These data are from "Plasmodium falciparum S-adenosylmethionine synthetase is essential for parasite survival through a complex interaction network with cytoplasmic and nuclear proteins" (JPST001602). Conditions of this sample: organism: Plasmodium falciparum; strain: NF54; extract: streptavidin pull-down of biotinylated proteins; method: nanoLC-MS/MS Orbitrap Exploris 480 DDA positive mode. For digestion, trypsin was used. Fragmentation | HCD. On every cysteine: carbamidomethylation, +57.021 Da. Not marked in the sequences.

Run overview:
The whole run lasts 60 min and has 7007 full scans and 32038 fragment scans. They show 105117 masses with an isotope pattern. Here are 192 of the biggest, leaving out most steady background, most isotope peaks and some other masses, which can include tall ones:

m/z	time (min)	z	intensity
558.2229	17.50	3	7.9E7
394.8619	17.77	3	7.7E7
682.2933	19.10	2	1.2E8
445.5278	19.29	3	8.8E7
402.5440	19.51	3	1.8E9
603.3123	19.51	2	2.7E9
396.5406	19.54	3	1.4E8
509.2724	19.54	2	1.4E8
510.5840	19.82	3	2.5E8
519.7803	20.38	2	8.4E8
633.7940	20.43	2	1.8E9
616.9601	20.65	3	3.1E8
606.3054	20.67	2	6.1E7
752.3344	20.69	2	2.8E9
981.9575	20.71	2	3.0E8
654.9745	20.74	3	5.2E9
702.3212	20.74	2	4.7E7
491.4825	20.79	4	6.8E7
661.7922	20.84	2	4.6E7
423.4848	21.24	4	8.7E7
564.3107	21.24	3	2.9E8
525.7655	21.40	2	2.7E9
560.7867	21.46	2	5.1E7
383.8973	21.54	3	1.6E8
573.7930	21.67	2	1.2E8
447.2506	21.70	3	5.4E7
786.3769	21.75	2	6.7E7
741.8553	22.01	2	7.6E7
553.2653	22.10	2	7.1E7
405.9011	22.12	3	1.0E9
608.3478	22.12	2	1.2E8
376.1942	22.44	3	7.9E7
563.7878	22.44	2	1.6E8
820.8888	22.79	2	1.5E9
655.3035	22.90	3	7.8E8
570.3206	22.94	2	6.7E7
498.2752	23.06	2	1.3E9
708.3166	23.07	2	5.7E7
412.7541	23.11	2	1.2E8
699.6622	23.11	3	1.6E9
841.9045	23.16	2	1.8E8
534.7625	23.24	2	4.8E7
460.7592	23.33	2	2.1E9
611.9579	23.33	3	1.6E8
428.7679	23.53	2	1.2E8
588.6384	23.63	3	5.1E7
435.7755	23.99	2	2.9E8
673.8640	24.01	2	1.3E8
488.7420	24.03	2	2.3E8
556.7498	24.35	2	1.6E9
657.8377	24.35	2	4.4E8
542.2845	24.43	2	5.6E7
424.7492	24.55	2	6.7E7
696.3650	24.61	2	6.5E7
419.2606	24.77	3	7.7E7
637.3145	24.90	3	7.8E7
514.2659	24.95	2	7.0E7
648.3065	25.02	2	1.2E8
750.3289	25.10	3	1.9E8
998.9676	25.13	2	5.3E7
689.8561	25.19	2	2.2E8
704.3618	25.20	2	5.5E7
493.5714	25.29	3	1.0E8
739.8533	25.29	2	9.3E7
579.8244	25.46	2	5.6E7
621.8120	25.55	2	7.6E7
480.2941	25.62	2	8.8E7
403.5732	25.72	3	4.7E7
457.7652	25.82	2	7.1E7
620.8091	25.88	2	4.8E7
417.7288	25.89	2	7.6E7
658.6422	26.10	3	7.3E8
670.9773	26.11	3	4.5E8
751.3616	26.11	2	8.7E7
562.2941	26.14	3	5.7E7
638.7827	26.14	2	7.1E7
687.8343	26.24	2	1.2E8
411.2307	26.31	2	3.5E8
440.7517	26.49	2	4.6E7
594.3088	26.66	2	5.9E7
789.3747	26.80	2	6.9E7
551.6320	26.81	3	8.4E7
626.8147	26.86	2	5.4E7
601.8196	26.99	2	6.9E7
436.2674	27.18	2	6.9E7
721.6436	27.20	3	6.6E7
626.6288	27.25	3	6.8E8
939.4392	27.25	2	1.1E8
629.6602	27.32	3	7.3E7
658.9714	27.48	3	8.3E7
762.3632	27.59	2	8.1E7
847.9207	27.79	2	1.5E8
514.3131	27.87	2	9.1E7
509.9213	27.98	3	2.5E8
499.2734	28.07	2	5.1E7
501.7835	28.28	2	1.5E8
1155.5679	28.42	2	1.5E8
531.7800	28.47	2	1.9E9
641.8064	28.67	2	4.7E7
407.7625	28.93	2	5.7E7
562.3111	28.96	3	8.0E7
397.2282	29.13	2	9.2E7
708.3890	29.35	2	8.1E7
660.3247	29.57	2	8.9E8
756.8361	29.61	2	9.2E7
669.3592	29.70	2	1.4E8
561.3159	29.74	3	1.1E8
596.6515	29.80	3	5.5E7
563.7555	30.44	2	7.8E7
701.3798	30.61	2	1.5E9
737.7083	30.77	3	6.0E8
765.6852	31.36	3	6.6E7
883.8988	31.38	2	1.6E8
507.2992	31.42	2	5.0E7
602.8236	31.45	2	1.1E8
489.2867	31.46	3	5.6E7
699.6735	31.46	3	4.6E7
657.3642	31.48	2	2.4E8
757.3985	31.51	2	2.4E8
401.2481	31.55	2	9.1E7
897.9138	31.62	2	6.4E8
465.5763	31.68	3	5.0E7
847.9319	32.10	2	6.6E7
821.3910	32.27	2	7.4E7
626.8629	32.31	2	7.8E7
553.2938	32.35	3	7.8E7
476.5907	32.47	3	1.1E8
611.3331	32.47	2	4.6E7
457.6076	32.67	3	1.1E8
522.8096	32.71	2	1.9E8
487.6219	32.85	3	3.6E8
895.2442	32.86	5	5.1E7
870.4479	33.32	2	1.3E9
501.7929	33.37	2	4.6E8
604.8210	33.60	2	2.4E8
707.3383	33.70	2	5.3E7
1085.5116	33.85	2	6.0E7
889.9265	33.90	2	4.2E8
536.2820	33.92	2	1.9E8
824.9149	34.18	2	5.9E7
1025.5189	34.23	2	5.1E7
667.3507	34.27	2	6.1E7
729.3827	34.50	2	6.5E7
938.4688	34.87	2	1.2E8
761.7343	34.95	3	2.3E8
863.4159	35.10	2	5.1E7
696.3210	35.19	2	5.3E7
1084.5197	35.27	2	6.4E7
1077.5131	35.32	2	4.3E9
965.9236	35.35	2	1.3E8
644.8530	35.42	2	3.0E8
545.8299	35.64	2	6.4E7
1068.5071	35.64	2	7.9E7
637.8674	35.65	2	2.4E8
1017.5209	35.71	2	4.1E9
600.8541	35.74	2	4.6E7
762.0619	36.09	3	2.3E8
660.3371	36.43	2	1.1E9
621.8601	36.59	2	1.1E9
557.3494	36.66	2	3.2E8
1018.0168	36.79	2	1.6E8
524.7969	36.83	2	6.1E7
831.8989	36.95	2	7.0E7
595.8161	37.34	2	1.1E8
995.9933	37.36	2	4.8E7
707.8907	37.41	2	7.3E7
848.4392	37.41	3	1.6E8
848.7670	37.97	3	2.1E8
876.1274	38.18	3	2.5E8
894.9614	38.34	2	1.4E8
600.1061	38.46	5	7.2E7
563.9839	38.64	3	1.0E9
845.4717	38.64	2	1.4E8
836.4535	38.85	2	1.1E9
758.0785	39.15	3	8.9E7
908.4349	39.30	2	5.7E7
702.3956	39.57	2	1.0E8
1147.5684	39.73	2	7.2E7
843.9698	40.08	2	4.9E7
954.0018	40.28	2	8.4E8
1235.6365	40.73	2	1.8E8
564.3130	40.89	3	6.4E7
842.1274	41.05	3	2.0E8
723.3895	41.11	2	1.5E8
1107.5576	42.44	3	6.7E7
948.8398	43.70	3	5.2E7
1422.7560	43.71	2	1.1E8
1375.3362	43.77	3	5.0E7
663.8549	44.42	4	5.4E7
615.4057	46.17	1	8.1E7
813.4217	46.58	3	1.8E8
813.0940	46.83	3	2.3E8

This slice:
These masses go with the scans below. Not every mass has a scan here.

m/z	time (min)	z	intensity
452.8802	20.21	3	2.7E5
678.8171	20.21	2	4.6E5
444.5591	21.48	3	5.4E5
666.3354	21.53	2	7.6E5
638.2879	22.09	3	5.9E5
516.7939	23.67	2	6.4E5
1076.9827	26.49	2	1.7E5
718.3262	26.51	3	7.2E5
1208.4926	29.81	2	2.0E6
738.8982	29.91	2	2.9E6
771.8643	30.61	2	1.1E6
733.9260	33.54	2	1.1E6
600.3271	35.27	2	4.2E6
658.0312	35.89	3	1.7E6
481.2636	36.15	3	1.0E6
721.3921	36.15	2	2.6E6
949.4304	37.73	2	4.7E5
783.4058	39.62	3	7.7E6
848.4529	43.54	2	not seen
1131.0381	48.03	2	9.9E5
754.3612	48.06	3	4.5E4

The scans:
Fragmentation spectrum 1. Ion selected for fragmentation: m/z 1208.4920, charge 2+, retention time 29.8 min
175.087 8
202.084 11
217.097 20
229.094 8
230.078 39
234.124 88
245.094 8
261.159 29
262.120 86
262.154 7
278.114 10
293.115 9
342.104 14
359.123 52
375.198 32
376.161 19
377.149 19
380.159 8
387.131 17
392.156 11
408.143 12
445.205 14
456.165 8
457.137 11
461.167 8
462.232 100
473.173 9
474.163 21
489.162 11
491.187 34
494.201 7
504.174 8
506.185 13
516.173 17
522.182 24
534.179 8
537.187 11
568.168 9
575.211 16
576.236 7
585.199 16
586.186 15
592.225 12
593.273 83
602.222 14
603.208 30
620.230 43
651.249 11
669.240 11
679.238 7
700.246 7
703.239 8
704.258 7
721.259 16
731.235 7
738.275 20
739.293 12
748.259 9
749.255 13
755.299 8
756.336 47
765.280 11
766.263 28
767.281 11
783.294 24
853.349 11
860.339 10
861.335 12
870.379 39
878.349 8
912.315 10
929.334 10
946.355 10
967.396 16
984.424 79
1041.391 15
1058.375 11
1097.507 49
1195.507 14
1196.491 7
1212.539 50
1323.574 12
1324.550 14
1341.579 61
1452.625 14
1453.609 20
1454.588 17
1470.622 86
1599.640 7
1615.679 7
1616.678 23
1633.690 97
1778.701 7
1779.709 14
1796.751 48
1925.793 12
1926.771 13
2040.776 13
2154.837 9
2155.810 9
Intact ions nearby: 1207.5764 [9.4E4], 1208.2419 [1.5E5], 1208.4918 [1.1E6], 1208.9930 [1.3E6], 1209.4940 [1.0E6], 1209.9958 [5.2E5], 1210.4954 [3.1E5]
Plausible peptides:
1. NFNDEYYEEDINNYMSNNK (confidence 0.99)
Fragment annotation: 202.08: internal-SN | 229.09: internal-NN | 230.08: internal-ND | 234.12: a2 | 245.09: b2-NH3 | 261.16: y2 | 262.12: b2 | 278.11: internal-NY | 293.12: internal-EY | 359.12: internal-NDE | 375.20: y3 | 376.16: b3 | 377.15: internal-FND | 392.16: internal-NNY | 408.14: internal-DEY | 445.21: y4-NH3 | 462.23: y4 | 473.17: b4-H2O | 474.16: b4-NH3 | 491.19: b4 | 522.18: internal-NDEY | 537.19: internal-YEED | 576.24: y5-NH3 | 593.27: y5 | 602.22: b5-H2O | 603.21: b5-NH3 | 620.23: b5 | 755.30: a6 | 756.34: y6 | 765.28: b6-H2O | 766.26: b6-NH3 | 783.29: b6 | 853.35: y7-NH3 | 870.38: y7 | 929.33: b7-NH3 | 946.36: b7 | 967.40: y8-NH3 | 984.42: y8 | 1058.38: b8-NH3 | 1097.51: y9 | 1195.51: y10-NH3 | 1212.54: y10 | 1323.57: y11-H2O | 1324.55: y11-NH3 | 1341.58: y11 | 1452.63: y12-H2O | 1453.61: y12-NH3 | 1470.62: y12 | 1615.68: y13-H2O | 1616.68: y13-NH3 | 1633.69: y13 | 1779.71: y14-NH3 | 1796.75: y14 | 1925.79: y15 | 2154.84: y17 | 2155.81: b17

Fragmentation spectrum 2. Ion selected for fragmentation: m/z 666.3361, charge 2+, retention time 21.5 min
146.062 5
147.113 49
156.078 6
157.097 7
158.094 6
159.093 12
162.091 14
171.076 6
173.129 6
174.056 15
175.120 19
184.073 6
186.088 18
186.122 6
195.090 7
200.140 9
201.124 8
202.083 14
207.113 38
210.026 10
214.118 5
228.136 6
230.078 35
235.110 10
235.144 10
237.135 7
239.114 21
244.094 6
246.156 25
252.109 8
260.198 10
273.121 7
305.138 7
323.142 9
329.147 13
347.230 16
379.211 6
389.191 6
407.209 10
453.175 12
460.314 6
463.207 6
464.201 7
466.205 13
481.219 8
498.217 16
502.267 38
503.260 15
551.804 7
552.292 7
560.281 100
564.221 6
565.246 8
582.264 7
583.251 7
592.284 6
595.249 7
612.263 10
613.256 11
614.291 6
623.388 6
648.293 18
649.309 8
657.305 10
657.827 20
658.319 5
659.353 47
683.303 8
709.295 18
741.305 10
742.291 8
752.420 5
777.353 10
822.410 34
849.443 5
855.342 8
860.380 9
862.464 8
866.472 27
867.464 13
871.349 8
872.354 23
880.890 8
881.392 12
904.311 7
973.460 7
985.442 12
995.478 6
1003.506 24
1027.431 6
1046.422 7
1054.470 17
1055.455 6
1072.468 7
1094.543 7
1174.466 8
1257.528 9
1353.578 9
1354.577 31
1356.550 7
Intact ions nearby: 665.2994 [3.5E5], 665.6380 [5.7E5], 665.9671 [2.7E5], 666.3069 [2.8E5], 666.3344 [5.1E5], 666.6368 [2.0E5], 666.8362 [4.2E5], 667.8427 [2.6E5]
Plausible peptides:
1. NDVHNEYISIK (confidence 0.99)
Fragment annotation: 147.11: y1 | 202.08: a2 | 230.08: b2 | 260.20: y2 | 329.15: b3 | 347.23: y3 | 460.31: y4 | 466.21: b4 | 502.27: y8^2 | 551.80: y9^2 | 623.39: y5 | 657.83: parent-NH3^2 | 709.30: b6 | 752.42: y6 | 849.44: y7-NH3 | 855.34: b7-NH3 | 866.47: y7 | 872.35: b7 | 985.44: b8 | 1054.47: b9-H2O | 1055.46: b9-NH3 | 1072.47: b9
Further peaks fit a co-eluting peptide: FSPATHPSEGLEENYCR/3 at m/z 665.30, with 175.12: y1 | 235.11: b2 | 498.22: y3 | 612.26: y4 | 741.31: y5 | 1353.58: y11

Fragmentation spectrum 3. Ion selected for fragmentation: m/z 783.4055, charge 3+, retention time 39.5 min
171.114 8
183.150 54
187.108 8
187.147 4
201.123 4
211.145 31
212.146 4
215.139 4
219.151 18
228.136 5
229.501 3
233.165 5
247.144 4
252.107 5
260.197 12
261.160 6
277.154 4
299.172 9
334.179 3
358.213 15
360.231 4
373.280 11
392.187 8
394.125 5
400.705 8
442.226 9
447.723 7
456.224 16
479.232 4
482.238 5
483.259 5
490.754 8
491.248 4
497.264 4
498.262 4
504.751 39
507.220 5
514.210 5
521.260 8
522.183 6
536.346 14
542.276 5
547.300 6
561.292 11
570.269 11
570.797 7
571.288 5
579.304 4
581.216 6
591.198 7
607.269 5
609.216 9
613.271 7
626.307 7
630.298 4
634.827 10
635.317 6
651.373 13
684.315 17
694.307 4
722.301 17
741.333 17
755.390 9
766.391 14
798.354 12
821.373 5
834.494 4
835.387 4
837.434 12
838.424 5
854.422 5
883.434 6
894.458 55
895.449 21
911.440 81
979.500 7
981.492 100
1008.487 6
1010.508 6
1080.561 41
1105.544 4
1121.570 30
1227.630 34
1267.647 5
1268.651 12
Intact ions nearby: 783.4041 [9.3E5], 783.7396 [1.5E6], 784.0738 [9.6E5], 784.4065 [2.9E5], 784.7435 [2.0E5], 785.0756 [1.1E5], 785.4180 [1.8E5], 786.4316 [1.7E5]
Plausible peptides:
1. GIDFHNVQPLFVSGADDYLIK (confidence 0.99)
Fragment annotation: 171.11: b2 | 183.15: internal-PL-CO | 187.11: internal-VS | 187.15: y3^2 | 211.15: internal-PL | 219.15: internal-FV-CO | 228.14: internal-VQ | 233.17: internal-LF-CO | 247.14: internal-FV | 260.20: y2 | 261.16: internal-LF | 277.15: internal-YL | 334.18: internal-FVS | 358.21: internal-PLF | 360.23: internal-LFV | 373.28: y3 | 392.19: b7^2 | 394.13: internal-DDY | 456.22: b8^2 | 482.24: y9-H2O^2 | 491.25: y9^2 | 504.75: b9^2 | 514.21: internal-DFHN | 536.35: y4 | 542.28: a5 | 561.29: b10^2 | 570.27: b5 | 626.31: b11-NH3^2 | 634.83: b11^2 | 651.37: y5 | 684.32: b6 | 766.39: y6 | 837.43: y7 | 894.46: y8 | 911.44: b8 | 981.49: y9 | 1008.49: b9 | 1080.56: y10 | 1121.57: b10 | 1227.63: y11 | 1268.65: b11

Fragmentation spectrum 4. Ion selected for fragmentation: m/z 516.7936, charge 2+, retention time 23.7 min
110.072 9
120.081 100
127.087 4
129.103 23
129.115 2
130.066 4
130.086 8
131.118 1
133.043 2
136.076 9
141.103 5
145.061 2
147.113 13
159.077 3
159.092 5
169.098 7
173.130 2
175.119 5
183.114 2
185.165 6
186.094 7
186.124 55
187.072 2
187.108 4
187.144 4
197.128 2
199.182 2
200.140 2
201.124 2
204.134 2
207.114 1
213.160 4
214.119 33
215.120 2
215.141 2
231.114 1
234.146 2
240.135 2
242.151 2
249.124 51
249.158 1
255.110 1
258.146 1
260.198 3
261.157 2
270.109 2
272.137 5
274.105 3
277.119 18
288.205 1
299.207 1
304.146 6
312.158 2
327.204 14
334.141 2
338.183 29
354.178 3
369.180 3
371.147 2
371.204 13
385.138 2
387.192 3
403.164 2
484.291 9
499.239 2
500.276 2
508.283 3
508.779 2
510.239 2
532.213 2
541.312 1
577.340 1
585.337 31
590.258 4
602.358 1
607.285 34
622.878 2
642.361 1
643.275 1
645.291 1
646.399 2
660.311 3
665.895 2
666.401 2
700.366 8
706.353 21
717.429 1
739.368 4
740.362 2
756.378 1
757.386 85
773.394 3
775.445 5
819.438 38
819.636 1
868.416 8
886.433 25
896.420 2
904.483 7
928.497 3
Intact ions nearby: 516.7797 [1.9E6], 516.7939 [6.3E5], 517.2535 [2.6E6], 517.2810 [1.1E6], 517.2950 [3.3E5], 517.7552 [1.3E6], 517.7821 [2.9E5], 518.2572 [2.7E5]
Plausible peptides:
1. KEELCLLK (confidence 0.90)
Fragment annotation: 129.10: y1-H2O | 130.09: y1-NH3 | 133.04: Imm-C(cam) | 147.11: y1 | 240.14: b2-H2O | 258.15: b2 | 260.20: y2 | 369.18: b3-H2O | 387.19: b3 | 500.28: b4 | 508.28: parent-NH3^2 | 643.28: b5-NH3 | 646.40: y5 | 660.31: b5 | 756.38: b6-NH3 | 773.39: b6 | 775.45: y6 | 904.48: y7

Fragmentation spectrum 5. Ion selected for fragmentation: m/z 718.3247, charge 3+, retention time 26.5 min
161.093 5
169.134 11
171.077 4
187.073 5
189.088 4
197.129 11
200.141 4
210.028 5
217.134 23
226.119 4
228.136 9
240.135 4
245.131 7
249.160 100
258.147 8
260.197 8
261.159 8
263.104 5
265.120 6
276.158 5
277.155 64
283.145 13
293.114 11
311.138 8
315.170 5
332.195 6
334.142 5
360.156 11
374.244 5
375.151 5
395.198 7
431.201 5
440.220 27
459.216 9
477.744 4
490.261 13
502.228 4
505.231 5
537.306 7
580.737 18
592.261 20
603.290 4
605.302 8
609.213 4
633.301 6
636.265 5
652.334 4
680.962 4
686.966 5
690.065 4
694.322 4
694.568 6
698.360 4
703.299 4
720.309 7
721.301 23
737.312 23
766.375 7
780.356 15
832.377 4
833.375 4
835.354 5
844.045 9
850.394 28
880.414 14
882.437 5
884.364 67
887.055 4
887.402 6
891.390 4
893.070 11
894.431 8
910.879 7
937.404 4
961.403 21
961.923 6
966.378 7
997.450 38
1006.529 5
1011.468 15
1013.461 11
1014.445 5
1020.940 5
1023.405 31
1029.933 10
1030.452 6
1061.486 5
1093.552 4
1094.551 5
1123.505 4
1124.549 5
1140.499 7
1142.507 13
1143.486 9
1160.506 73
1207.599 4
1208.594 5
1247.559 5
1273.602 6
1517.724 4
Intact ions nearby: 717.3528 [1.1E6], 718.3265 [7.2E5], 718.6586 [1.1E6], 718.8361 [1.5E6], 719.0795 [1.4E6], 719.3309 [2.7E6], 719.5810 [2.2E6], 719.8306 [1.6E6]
Plausible peptides:
1. KQDSYDIYEMNNDYNIK (confidence 0.99)
Fragment annotation: 240.14: b2-NH3 | 260.20: y2 | 360.16: b6-H2O^2 | 374.24: y3 | 459.22: b4 | 537.31: y4 | 652.33: y5 | 737.31: b6 | 766.38: y6 | 832.38: b7-H2O | 833.38: b7-NH3 | 850.39: b7 | 880.41: y7 | 891.39: y14^2 | 1011.47: y8 | 1013.46: b8 | 1140.50: y9 | 1142.51: b9

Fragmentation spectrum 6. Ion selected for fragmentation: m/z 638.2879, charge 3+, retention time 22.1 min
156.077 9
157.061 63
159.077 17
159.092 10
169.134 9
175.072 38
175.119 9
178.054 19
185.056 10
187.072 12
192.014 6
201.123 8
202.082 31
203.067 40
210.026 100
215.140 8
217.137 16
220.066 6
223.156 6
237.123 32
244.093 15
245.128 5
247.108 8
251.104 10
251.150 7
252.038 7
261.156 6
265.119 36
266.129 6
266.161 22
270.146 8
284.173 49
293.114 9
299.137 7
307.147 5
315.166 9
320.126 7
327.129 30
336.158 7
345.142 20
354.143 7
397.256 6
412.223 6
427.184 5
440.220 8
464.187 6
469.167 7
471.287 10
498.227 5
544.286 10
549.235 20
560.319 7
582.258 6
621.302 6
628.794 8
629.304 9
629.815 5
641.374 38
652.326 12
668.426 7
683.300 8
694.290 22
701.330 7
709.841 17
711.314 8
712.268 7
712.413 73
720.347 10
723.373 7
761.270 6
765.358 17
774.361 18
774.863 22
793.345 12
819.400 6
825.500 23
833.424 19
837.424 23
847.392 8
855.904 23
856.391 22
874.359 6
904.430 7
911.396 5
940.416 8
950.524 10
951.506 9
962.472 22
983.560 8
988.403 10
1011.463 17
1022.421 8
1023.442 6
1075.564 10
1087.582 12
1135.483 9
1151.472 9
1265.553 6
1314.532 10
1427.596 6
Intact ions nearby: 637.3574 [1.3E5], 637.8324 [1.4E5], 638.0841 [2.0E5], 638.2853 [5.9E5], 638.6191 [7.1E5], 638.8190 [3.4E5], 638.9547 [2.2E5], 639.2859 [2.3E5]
Plausible peptides:
1. SDYEDSEHINYYIHK (confidence 0.99)
Fragment annotation: 175.07: a2 | 185.06: b2-H2O | 203.07: b2 | 266.16: y2-H2O | 284.17: y2 | 354.14: internal-SEH | 397.26: y3 | 440.22: internal-YYI | 469.17: internal-DSEH | 544.29: y8^2 | 560.32: y4 | 652.33: y10^2 | 701.33: y11-NH3^2 | 709.84: y11^2 | 723.37: y5 | 765.36: y12-H2O^2 | 774.36: y12^2 | 774.86: y12^2 isotope | 837.42: y6 | 847.39: y13-NH3^2 | 855.90: y13^2 | 950.52: y7 | 1087.58: y8

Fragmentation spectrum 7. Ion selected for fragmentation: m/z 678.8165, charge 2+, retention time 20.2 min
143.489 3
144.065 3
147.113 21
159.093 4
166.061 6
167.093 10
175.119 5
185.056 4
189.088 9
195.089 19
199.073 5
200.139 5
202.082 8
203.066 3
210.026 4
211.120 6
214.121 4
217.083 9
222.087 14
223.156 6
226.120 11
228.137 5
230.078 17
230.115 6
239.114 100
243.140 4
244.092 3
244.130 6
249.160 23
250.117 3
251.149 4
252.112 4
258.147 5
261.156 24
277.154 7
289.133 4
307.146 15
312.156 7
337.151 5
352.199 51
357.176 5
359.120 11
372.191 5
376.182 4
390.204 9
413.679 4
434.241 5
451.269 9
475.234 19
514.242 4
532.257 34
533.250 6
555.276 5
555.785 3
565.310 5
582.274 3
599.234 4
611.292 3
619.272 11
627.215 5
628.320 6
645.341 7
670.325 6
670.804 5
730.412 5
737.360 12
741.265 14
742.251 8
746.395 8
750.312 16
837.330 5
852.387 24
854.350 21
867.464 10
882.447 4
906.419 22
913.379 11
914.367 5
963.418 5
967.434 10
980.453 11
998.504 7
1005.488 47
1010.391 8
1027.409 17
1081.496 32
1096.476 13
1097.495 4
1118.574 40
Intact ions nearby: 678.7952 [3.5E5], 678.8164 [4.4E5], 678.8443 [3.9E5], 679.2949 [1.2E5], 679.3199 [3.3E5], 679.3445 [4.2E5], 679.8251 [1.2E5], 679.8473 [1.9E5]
Plausible peptides:
1. NDEMHNIIENK (confidence 0.99)
Fragment annotation: 147.11: y1 | 202.08: a2 | 230.08: b2 | 244.13: y2-NH3 | 261.16: y2 | 357.18: internal-IEN | 359.12: b3 | 372.19: y3-H2O | 390.20: y3 | 434.24: y7^2 | 555.28: y9-H2O^2 | 627.22: b5 | 730.41: y6 | 741.27: b6 | 837.33: b7-NH3 | 854.35: b7 | 867.46: y7 | 967.43: b8 | 998.50: y8 | 1096.48: b9
Further peaks fit a co-eluting peptide: THIVCTLGPACK/2 at m/z 678.84, with 239.11: b2 | 307.15: y2 | 352.20: b3 | 451.27: b4 | 475.23: y4 | 532.26: y5 | 645.34: y6 | 906.42: y8 | 1005.49: y9 | 1118.57: y10

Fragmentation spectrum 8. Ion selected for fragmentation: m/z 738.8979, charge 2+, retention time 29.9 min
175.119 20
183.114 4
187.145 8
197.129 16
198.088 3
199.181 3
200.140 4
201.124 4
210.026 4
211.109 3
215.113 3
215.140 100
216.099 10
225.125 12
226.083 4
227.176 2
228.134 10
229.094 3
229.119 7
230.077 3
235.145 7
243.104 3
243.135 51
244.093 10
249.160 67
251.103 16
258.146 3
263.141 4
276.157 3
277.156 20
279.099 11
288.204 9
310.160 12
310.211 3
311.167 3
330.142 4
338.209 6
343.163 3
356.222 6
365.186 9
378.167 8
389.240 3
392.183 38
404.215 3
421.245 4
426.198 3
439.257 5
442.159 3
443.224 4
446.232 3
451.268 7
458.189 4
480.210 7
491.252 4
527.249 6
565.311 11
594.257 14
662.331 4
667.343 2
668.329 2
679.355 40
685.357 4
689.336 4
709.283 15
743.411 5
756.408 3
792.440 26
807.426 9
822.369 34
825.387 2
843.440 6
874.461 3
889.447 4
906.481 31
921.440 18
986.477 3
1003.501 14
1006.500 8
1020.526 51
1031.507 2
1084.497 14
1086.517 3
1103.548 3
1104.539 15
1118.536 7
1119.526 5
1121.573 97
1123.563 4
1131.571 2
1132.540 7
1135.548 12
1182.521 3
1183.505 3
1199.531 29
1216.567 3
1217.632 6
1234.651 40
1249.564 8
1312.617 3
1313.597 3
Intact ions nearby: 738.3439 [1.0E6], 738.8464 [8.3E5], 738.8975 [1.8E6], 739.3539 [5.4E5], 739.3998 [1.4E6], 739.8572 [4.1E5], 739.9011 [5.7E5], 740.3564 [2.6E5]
Plausible peptides:
1. EIITNNINNYIR (confidence 0.99)
Fragment annotation: 175.12: y1 | 198.09: internal-TN-H2O | 199.18: internal-II-CO | 200.14: internal-NI-CO | 215.14: a2 | 216.10: internal-TN | 225.13: b2-H2O | 227.18: internal-II | 228.13: internal-NI | 229.09: internal-NN | 243.14: b2 | 288.20: y2 | 330.14: internal-TNN | 338.21: b3-H2O | 356.22: b3 | 439.26: b4-H2O | 443.22: internal-ITNN | 451.27: y3 | 565.31: y4 | 662.33: y5-NH3 | 667.34: b6-H2O | 668.33: b6-NH3 | 679.36: y5 | 685.36: b6 | 792.44: y6 | 889.45: y7-NH3 | 906.48: y7 | 1003.50: y8-NH3 | 1020.53: y8 | 1104.54: y9-NH3 | 1121.57: y9 | 1217.63: y10-NH3 | 1234.65: y10
Further peaks fit a co-eluting peptide: YLDYVLDNDSMK/2 at m/z 738.34, with 277.16: b2 | 365.19: y3 | 392.18: b3 | 480.21: y4 | 594.26: y5 | 709.28: y6 | 822.37: y7 | 921.44: y8 | 1084.50: y9 | 1199.53: y10 | 1312.62: y11

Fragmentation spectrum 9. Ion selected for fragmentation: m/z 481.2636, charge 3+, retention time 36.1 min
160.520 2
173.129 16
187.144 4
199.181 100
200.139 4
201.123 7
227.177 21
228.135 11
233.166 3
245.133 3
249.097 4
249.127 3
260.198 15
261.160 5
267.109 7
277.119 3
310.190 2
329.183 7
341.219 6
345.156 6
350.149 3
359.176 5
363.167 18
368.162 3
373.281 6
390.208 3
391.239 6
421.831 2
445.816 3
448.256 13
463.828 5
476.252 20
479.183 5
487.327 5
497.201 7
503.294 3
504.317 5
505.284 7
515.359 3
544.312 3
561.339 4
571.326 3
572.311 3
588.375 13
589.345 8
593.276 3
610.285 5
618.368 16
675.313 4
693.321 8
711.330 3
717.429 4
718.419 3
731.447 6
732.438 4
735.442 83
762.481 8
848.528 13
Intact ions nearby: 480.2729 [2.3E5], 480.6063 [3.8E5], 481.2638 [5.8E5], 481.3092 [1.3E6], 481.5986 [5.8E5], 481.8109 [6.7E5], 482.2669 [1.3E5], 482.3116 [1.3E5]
Plausible peptides:
1. EHTEITILNMLK (confidence 0.99)
Fragment annotation: 249.10: b2-H2O | 260.20: y2 | 267.11: b2 | 350.15: b3-H2O | 368.16: b3 | 391.24: y3 | 479.18: b4-H2O | 497.20: b4 | 505.28: y4 | 610.29: b5 | 618.37: y5 | 693.32: b6-H2O | 711.33: b6 | 731.45: y6

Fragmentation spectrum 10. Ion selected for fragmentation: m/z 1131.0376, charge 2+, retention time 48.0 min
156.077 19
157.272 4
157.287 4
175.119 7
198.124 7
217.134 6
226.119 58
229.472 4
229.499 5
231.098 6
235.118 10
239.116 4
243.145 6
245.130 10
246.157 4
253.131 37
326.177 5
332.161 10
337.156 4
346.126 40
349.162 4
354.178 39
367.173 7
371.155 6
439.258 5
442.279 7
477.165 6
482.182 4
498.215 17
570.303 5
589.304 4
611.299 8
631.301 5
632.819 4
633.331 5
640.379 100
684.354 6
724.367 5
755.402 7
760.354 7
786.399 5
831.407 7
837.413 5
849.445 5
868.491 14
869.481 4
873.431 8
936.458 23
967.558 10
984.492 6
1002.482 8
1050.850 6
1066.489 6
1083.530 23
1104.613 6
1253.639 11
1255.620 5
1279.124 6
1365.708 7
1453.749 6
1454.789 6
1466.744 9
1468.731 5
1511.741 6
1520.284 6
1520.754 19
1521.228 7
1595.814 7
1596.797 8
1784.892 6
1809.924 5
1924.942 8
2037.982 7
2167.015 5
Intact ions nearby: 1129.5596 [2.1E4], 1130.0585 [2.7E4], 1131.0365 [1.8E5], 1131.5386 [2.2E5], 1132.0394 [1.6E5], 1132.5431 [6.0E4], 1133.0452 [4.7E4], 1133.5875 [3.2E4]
Plausible peptides:
1. TEDMPFSSLGIFPDIIMNPH (confidence 0.99)
Fragment annotation: 156.08: y1 | 231.10: b2 | 235.12: y2-H2O | 253.13: y2 | 332.16: internal-PFS | 346.13: b3 | 349.16: y3-H2O | 367.17: y3 | 439.26: internal-PDII | 477.17: b4 | 498.22: y4 | 611.30: y5 | 936.46: y8 | 1066.49: y9-NH3 | 1083.53: y9 | 1253.64: y11 | 1453.75: y13 | 1784.89: y16

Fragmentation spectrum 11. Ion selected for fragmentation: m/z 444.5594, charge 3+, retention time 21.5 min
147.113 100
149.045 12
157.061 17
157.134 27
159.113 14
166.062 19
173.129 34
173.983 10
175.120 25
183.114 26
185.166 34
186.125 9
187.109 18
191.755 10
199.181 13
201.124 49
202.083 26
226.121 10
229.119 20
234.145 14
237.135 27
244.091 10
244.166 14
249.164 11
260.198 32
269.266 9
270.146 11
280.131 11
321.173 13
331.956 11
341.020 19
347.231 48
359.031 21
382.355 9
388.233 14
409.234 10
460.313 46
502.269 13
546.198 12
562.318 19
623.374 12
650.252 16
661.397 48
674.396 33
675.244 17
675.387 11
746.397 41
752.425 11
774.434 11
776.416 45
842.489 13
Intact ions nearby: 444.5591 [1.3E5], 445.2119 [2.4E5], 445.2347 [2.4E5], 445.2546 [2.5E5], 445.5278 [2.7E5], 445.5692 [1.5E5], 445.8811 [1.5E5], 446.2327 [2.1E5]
Same neutral mass as scan 2, in a different charge state and at about the same time. Recurring here: scan 2's y1, y2, y3, y4, y5, y6 and y8^2.
Plausible peptides:
1. NDVHNEYISIK (confidence 0.99)
Fragment annotation: 147.11: y1 | 202.08: a2 | 260.20: y2 | 347.23: y3 | 460.31: y4 | 502.27: y8^2 | 623.37: y5 | 752.43: y6

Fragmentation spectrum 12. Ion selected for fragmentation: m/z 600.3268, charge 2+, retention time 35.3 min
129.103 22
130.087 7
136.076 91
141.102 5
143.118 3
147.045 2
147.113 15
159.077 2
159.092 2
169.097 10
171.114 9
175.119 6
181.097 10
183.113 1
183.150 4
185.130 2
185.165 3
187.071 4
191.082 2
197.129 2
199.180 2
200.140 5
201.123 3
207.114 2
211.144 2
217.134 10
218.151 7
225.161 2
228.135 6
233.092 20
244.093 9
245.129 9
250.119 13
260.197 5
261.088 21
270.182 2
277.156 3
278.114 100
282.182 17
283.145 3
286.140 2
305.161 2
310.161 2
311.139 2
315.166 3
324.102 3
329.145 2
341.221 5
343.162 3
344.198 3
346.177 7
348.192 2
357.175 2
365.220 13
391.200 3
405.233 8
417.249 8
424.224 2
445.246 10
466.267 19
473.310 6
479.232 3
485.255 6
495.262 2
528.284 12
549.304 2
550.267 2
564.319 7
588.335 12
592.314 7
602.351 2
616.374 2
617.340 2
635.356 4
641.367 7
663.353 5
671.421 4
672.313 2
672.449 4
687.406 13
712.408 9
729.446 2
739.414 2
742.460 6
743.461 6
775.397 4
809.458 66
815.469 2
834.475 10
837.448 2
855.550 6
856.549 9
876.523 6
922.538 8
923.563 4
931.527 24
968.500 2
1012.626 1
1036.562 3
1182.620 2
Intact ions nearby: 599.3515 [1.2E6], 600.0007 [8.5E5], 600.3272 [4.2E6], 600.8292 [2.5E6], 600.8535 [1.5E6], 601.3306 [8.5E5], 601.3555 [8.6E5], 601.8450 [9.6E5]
Plausible peptides:
1. YNIPALYFAK (confidence 0.99)
Fragment annotation: 129.10: y1-H2O | 130.09: y1-NH3 | 136.08: Imm-Y | 141.10: internal-PA-CO | 147.11: y1 | 169.10: internal-PA | 183.15: internal-IP-CO | 185.13: internal-AL | 200.14: y2-H2O | 201.12: y2-NH3 | 211.14: internal-IP | 218.15: y2 | 228.14: internal-NI | 250.12: a2 | 261.09: b2-NH3 | 277.16: internal-LY | 278.11: b2 | 282.18: internal-IPA | 283.15: internal-YF-CO | 311.14: internal-YF | 348.19: y3-NH3 | 365.22: y3 | 391.20: b3 | 405.23: y7^2 | 424.22: internal-LYF | 445.25: internal-PALY | 495.26: internal-ALYF | 528.28: y4 | 592.31: internal-PALYF | 641.37: y5 | 663.35: internal-PALYFA | 712.41: y6 | 809.46: y7 | 922.54: y8

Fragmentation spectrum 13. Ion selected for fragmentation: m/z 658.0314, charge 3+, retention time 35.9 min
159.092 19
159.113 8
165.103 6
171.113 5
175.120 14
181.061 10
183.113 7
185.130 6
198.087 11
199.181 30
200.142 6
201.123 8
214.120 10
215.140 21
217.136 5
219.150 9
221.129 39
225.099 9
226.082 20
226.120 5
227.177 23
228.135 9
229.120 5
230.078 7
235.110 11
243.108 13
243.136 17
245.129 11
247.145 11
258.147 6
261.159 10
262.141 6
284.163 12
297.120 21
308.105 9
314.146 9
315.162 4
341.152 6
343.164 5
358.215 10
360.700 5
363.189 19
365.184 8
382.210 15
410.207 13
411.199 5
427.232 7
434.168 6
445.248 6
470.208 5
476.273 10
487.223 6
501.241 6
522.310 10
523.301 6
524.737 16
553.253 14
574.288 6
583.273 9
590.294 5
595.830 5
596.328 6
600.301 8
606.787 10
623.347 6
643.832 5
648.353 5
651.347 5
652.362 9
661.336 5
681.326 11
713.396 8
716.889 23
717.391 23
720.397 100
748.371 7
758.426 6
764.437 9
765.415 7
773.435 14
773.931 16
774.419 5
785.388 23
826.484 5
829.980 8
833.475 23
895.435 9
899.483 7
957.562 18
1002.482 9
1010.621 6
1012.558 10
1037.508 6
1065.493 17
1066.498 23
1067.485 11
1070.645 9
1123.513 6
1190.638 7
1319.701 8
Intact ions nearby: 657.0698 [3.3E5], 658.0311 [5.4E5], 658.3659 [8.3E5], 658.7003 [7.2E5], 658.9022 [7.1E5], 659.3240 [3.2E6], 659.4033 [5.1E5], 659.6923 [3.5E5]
Plausible peptides:
1. QNALIIEDNKIPFLSEK (confidence 0.99)
Fragment annotation: 225.10: b2-H2O | 226.08: b2-NH3 | 243.11: b2 | 258.15: y2-H2O | 297.12: b3-NH3 | 314.15: b3 | 358.22: internal-IPF | 360.70: y6^2 | 363.19: y3 | 410.21: b4-NH3 | 427.23: b4 | 445.25: internal-PFLS | 476.27: y4 | 522.31: b5-H2O | 574.29: internal-PFLSE | 595.83: y10^2 | 596.33: y10^2 isotope | 623.35: y5 | 651.35: y11-H2O^2 | 652.36: parent-NH3^3 | 716.89: y12^2 | 717.39: y12^2 isotope | 720.40: y6 | 764.44: b7-H2O | 765.42: b7-NH3 | 773.44: y13^2 | 773.93: y13^2 isotope | 829.98: y14^2 | 833.48: y7 | 1190.64: y10 | 1319.70: y11

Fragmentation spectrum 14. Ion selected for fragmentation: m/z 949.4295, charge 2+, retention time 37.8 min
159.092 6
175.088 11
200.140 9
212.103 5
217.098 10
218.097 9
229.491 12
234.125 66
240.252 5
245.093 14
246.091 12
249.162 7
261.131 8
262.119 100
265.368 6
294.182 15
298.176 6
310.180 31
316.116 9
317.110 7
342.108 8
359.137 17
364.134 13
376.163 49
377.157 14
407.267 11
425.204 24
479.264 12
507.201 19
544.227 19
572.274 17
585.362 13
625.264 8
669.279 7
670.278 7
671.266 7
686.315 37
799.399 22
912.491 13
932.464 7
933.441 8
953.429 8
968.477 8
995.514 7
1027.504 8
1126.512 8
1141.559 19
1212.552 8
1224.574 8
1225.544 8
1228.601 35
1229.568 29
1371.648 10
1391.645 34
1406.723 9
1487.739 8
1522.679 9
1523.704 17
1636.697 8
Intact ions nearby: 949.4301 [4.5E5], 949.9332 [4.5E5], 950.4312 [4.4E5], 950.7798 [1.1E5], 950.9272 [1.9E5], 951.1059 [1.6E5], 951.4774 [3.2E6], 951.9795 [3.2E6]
Plausible peptides:
1. NFNMYSNDLLNFDYK (confidence 0.99)
Fragment annotation: 218.10: internal-NM-CO | 234.13: a2 | 245.09: b2-NH3 | 246.09: internal-NM | 262.12: b2 | 310.18: y2 | 317.11: internal-SND | 359.14: b3-NH3 | 376.16: b3 | 425.20: y3 | 507.20: b4 | 572.27: y4 | 669.28: y5-NH3 | 670.28: b5 | 686.32: y5 | 799.40: y6 | 912.49: y7 | 1027.50: y8 | 1141.56: y9 | 1212.55: b10 | 1228.60: y10 | 1391.65: y11 | 1522.68: y12

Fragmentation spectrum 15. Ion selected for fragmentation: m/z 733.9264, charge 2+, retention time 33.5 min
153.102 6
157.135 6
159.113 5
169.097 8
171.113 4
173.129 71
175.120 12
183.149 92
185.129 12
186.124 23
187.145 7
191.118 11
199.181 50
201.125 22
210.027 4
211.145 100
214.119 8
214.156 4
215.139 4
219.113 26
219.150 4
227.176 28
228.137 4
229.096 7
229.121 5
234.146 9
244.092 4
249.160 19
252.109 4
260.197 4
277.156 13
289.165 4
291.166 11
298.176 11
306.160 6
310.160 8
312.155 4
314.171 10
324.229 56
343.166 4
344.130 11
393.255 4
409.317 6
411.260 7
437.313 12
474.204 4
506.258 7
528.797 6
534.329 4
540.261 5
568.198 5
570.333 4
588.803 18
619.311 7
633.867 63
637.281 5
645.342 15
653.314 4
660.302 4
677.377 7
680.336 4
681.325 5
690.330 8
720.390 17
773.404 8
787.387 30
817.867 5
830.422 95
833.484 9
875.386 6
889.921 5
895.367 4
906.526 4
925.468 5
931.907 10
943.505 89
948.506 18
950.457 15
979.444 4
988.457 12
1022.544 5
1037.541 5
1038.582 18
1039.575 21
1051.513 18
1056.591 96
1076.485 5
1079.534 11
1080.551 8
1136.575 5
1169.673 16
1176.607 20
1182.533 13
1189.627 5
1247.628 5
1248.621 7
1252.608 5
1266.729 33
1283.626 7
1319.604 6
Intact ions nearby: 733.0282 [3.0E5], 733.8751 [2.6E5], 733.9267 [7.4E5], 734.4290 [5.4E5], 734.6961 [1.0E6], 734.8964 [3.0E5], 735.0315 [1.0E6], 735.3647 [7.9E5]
Plausible peptides:
1. SIPIIIGQK(+226.08)GSK (confidence 0.85)
Fragment annotation: 173.13: a2 | 201.13: b2 | 234.15: y2 | 291.17: y3 | 298.18: b3 | 324.23: internal-IPI | 393.26: b4-H2O | 411.26: b4 | 437.31: internal-IPII | 528.80: y8^2 | 540.26: internal-GQK(+226.08) | 633.87: y10^2 | 645.34: y4 | 773.40: y5 | 830.42: y6 | 943.51: y7 | 1038.58: y8-H2O | 1056.59: y8 | 1169.67: y9 | 1266.73: y10

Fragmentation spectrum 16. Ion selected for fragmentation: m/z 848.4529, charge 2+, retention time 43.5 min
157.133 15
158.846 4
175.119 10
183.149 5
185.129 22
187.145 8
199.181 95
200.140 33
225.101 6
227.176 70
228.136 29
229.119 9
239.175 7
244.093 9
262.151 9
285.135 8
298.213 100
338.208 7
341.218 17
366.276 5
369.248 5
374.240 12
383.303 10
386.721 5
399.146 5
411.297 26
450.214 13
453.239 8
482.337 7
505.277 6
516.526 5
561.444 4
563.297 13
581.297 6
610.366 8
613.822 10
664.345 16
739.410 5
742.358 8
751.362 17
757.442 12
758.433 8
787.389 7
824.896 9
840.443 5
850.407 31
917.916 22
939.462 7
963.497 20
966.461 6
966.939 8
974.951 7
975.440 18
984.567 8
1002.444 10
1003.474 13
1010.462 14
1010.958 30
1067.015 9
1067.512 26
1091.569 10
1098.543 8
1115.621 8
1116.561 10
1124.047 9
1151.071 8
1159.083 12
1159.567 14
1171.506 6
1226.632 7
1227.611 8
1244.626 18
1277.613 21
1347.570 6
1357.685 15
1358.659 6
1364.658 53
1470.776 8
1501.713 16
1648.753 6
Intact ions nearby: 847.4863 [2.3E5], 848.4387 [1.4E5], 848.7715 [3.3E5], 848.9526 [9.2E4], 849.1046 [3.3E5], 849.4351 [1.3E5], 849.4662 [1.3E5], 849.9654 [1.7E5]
Plausible peptides:
1. (-17.03)-QILDQMNIFHVNLK (confidence 0.90)
Fragment annotation: 338.21: b3 | 374.24: y3 | 453.24: b4 | 581.30: b5 | 610.37: y5 | 613.82: y10-NH3^2 | 757.44: y6 | 939.46: b8 | 984.57: y8 | 1115.62: y9 | 1226.63: y10-NH3
Further peaks fit a co-eluting peptide: LIALLANGEFHSGEQLGETLGMSR/3 at m/z 848.44, with 175.12: y1 | 227.18: b2 | 262.15: y2 | 298.21: b3 | 411.30: b4 | 450.21: y4 | 563.30: y5 | 664.35: y6 | 850.41: y8 | 963.50: y9 | 1277.61: y12 | 1364.66: y13 | 1501.71: y14

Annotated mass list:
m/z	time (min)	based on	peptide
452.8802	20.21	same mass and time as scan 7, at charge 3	NDEMHNIIENK
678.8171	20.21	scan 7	NDEMHNIIENK
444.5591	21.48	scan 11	NDVHNEYISIK
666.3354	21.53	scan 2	NDVHNEYISIK
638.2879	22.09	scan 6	SDYEDSEHINYYIHK
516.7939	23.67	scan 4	KEELCLLK
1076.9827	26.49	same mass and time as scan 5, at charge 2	KQDSYDIYEMNNDYNIK
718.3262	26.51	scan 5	KQDSYDIYEMNNDYNIK
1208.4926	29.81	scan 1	NFNDEYYEEDINNYMSNNK
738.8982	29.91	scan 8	EIITNNINNYIR
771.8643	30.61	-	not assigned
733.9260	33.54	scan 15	SIPIIIGQK(+226.08)GSK
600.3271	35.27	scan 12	YNIPALYFAK
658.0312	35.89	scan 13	QNALIIEDNKIPFLSEK
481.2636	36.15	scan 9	EHTEITILNMLK
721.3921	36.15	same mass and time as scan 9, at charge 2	EHTEITILNMLK
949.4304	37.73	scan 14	NFNMYSNDLLNFDYK
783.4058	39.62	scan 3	GIDFHNVQPLFVSGADDYLIK
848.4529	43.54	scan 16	(-17.03)-QILDQMNIFHVNLK
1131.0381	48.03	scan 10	TEDMPFSSLGIFPDIIMNPH
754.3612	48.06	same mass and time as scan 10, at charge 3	TEDMPFSSLGIFPDIIMNPH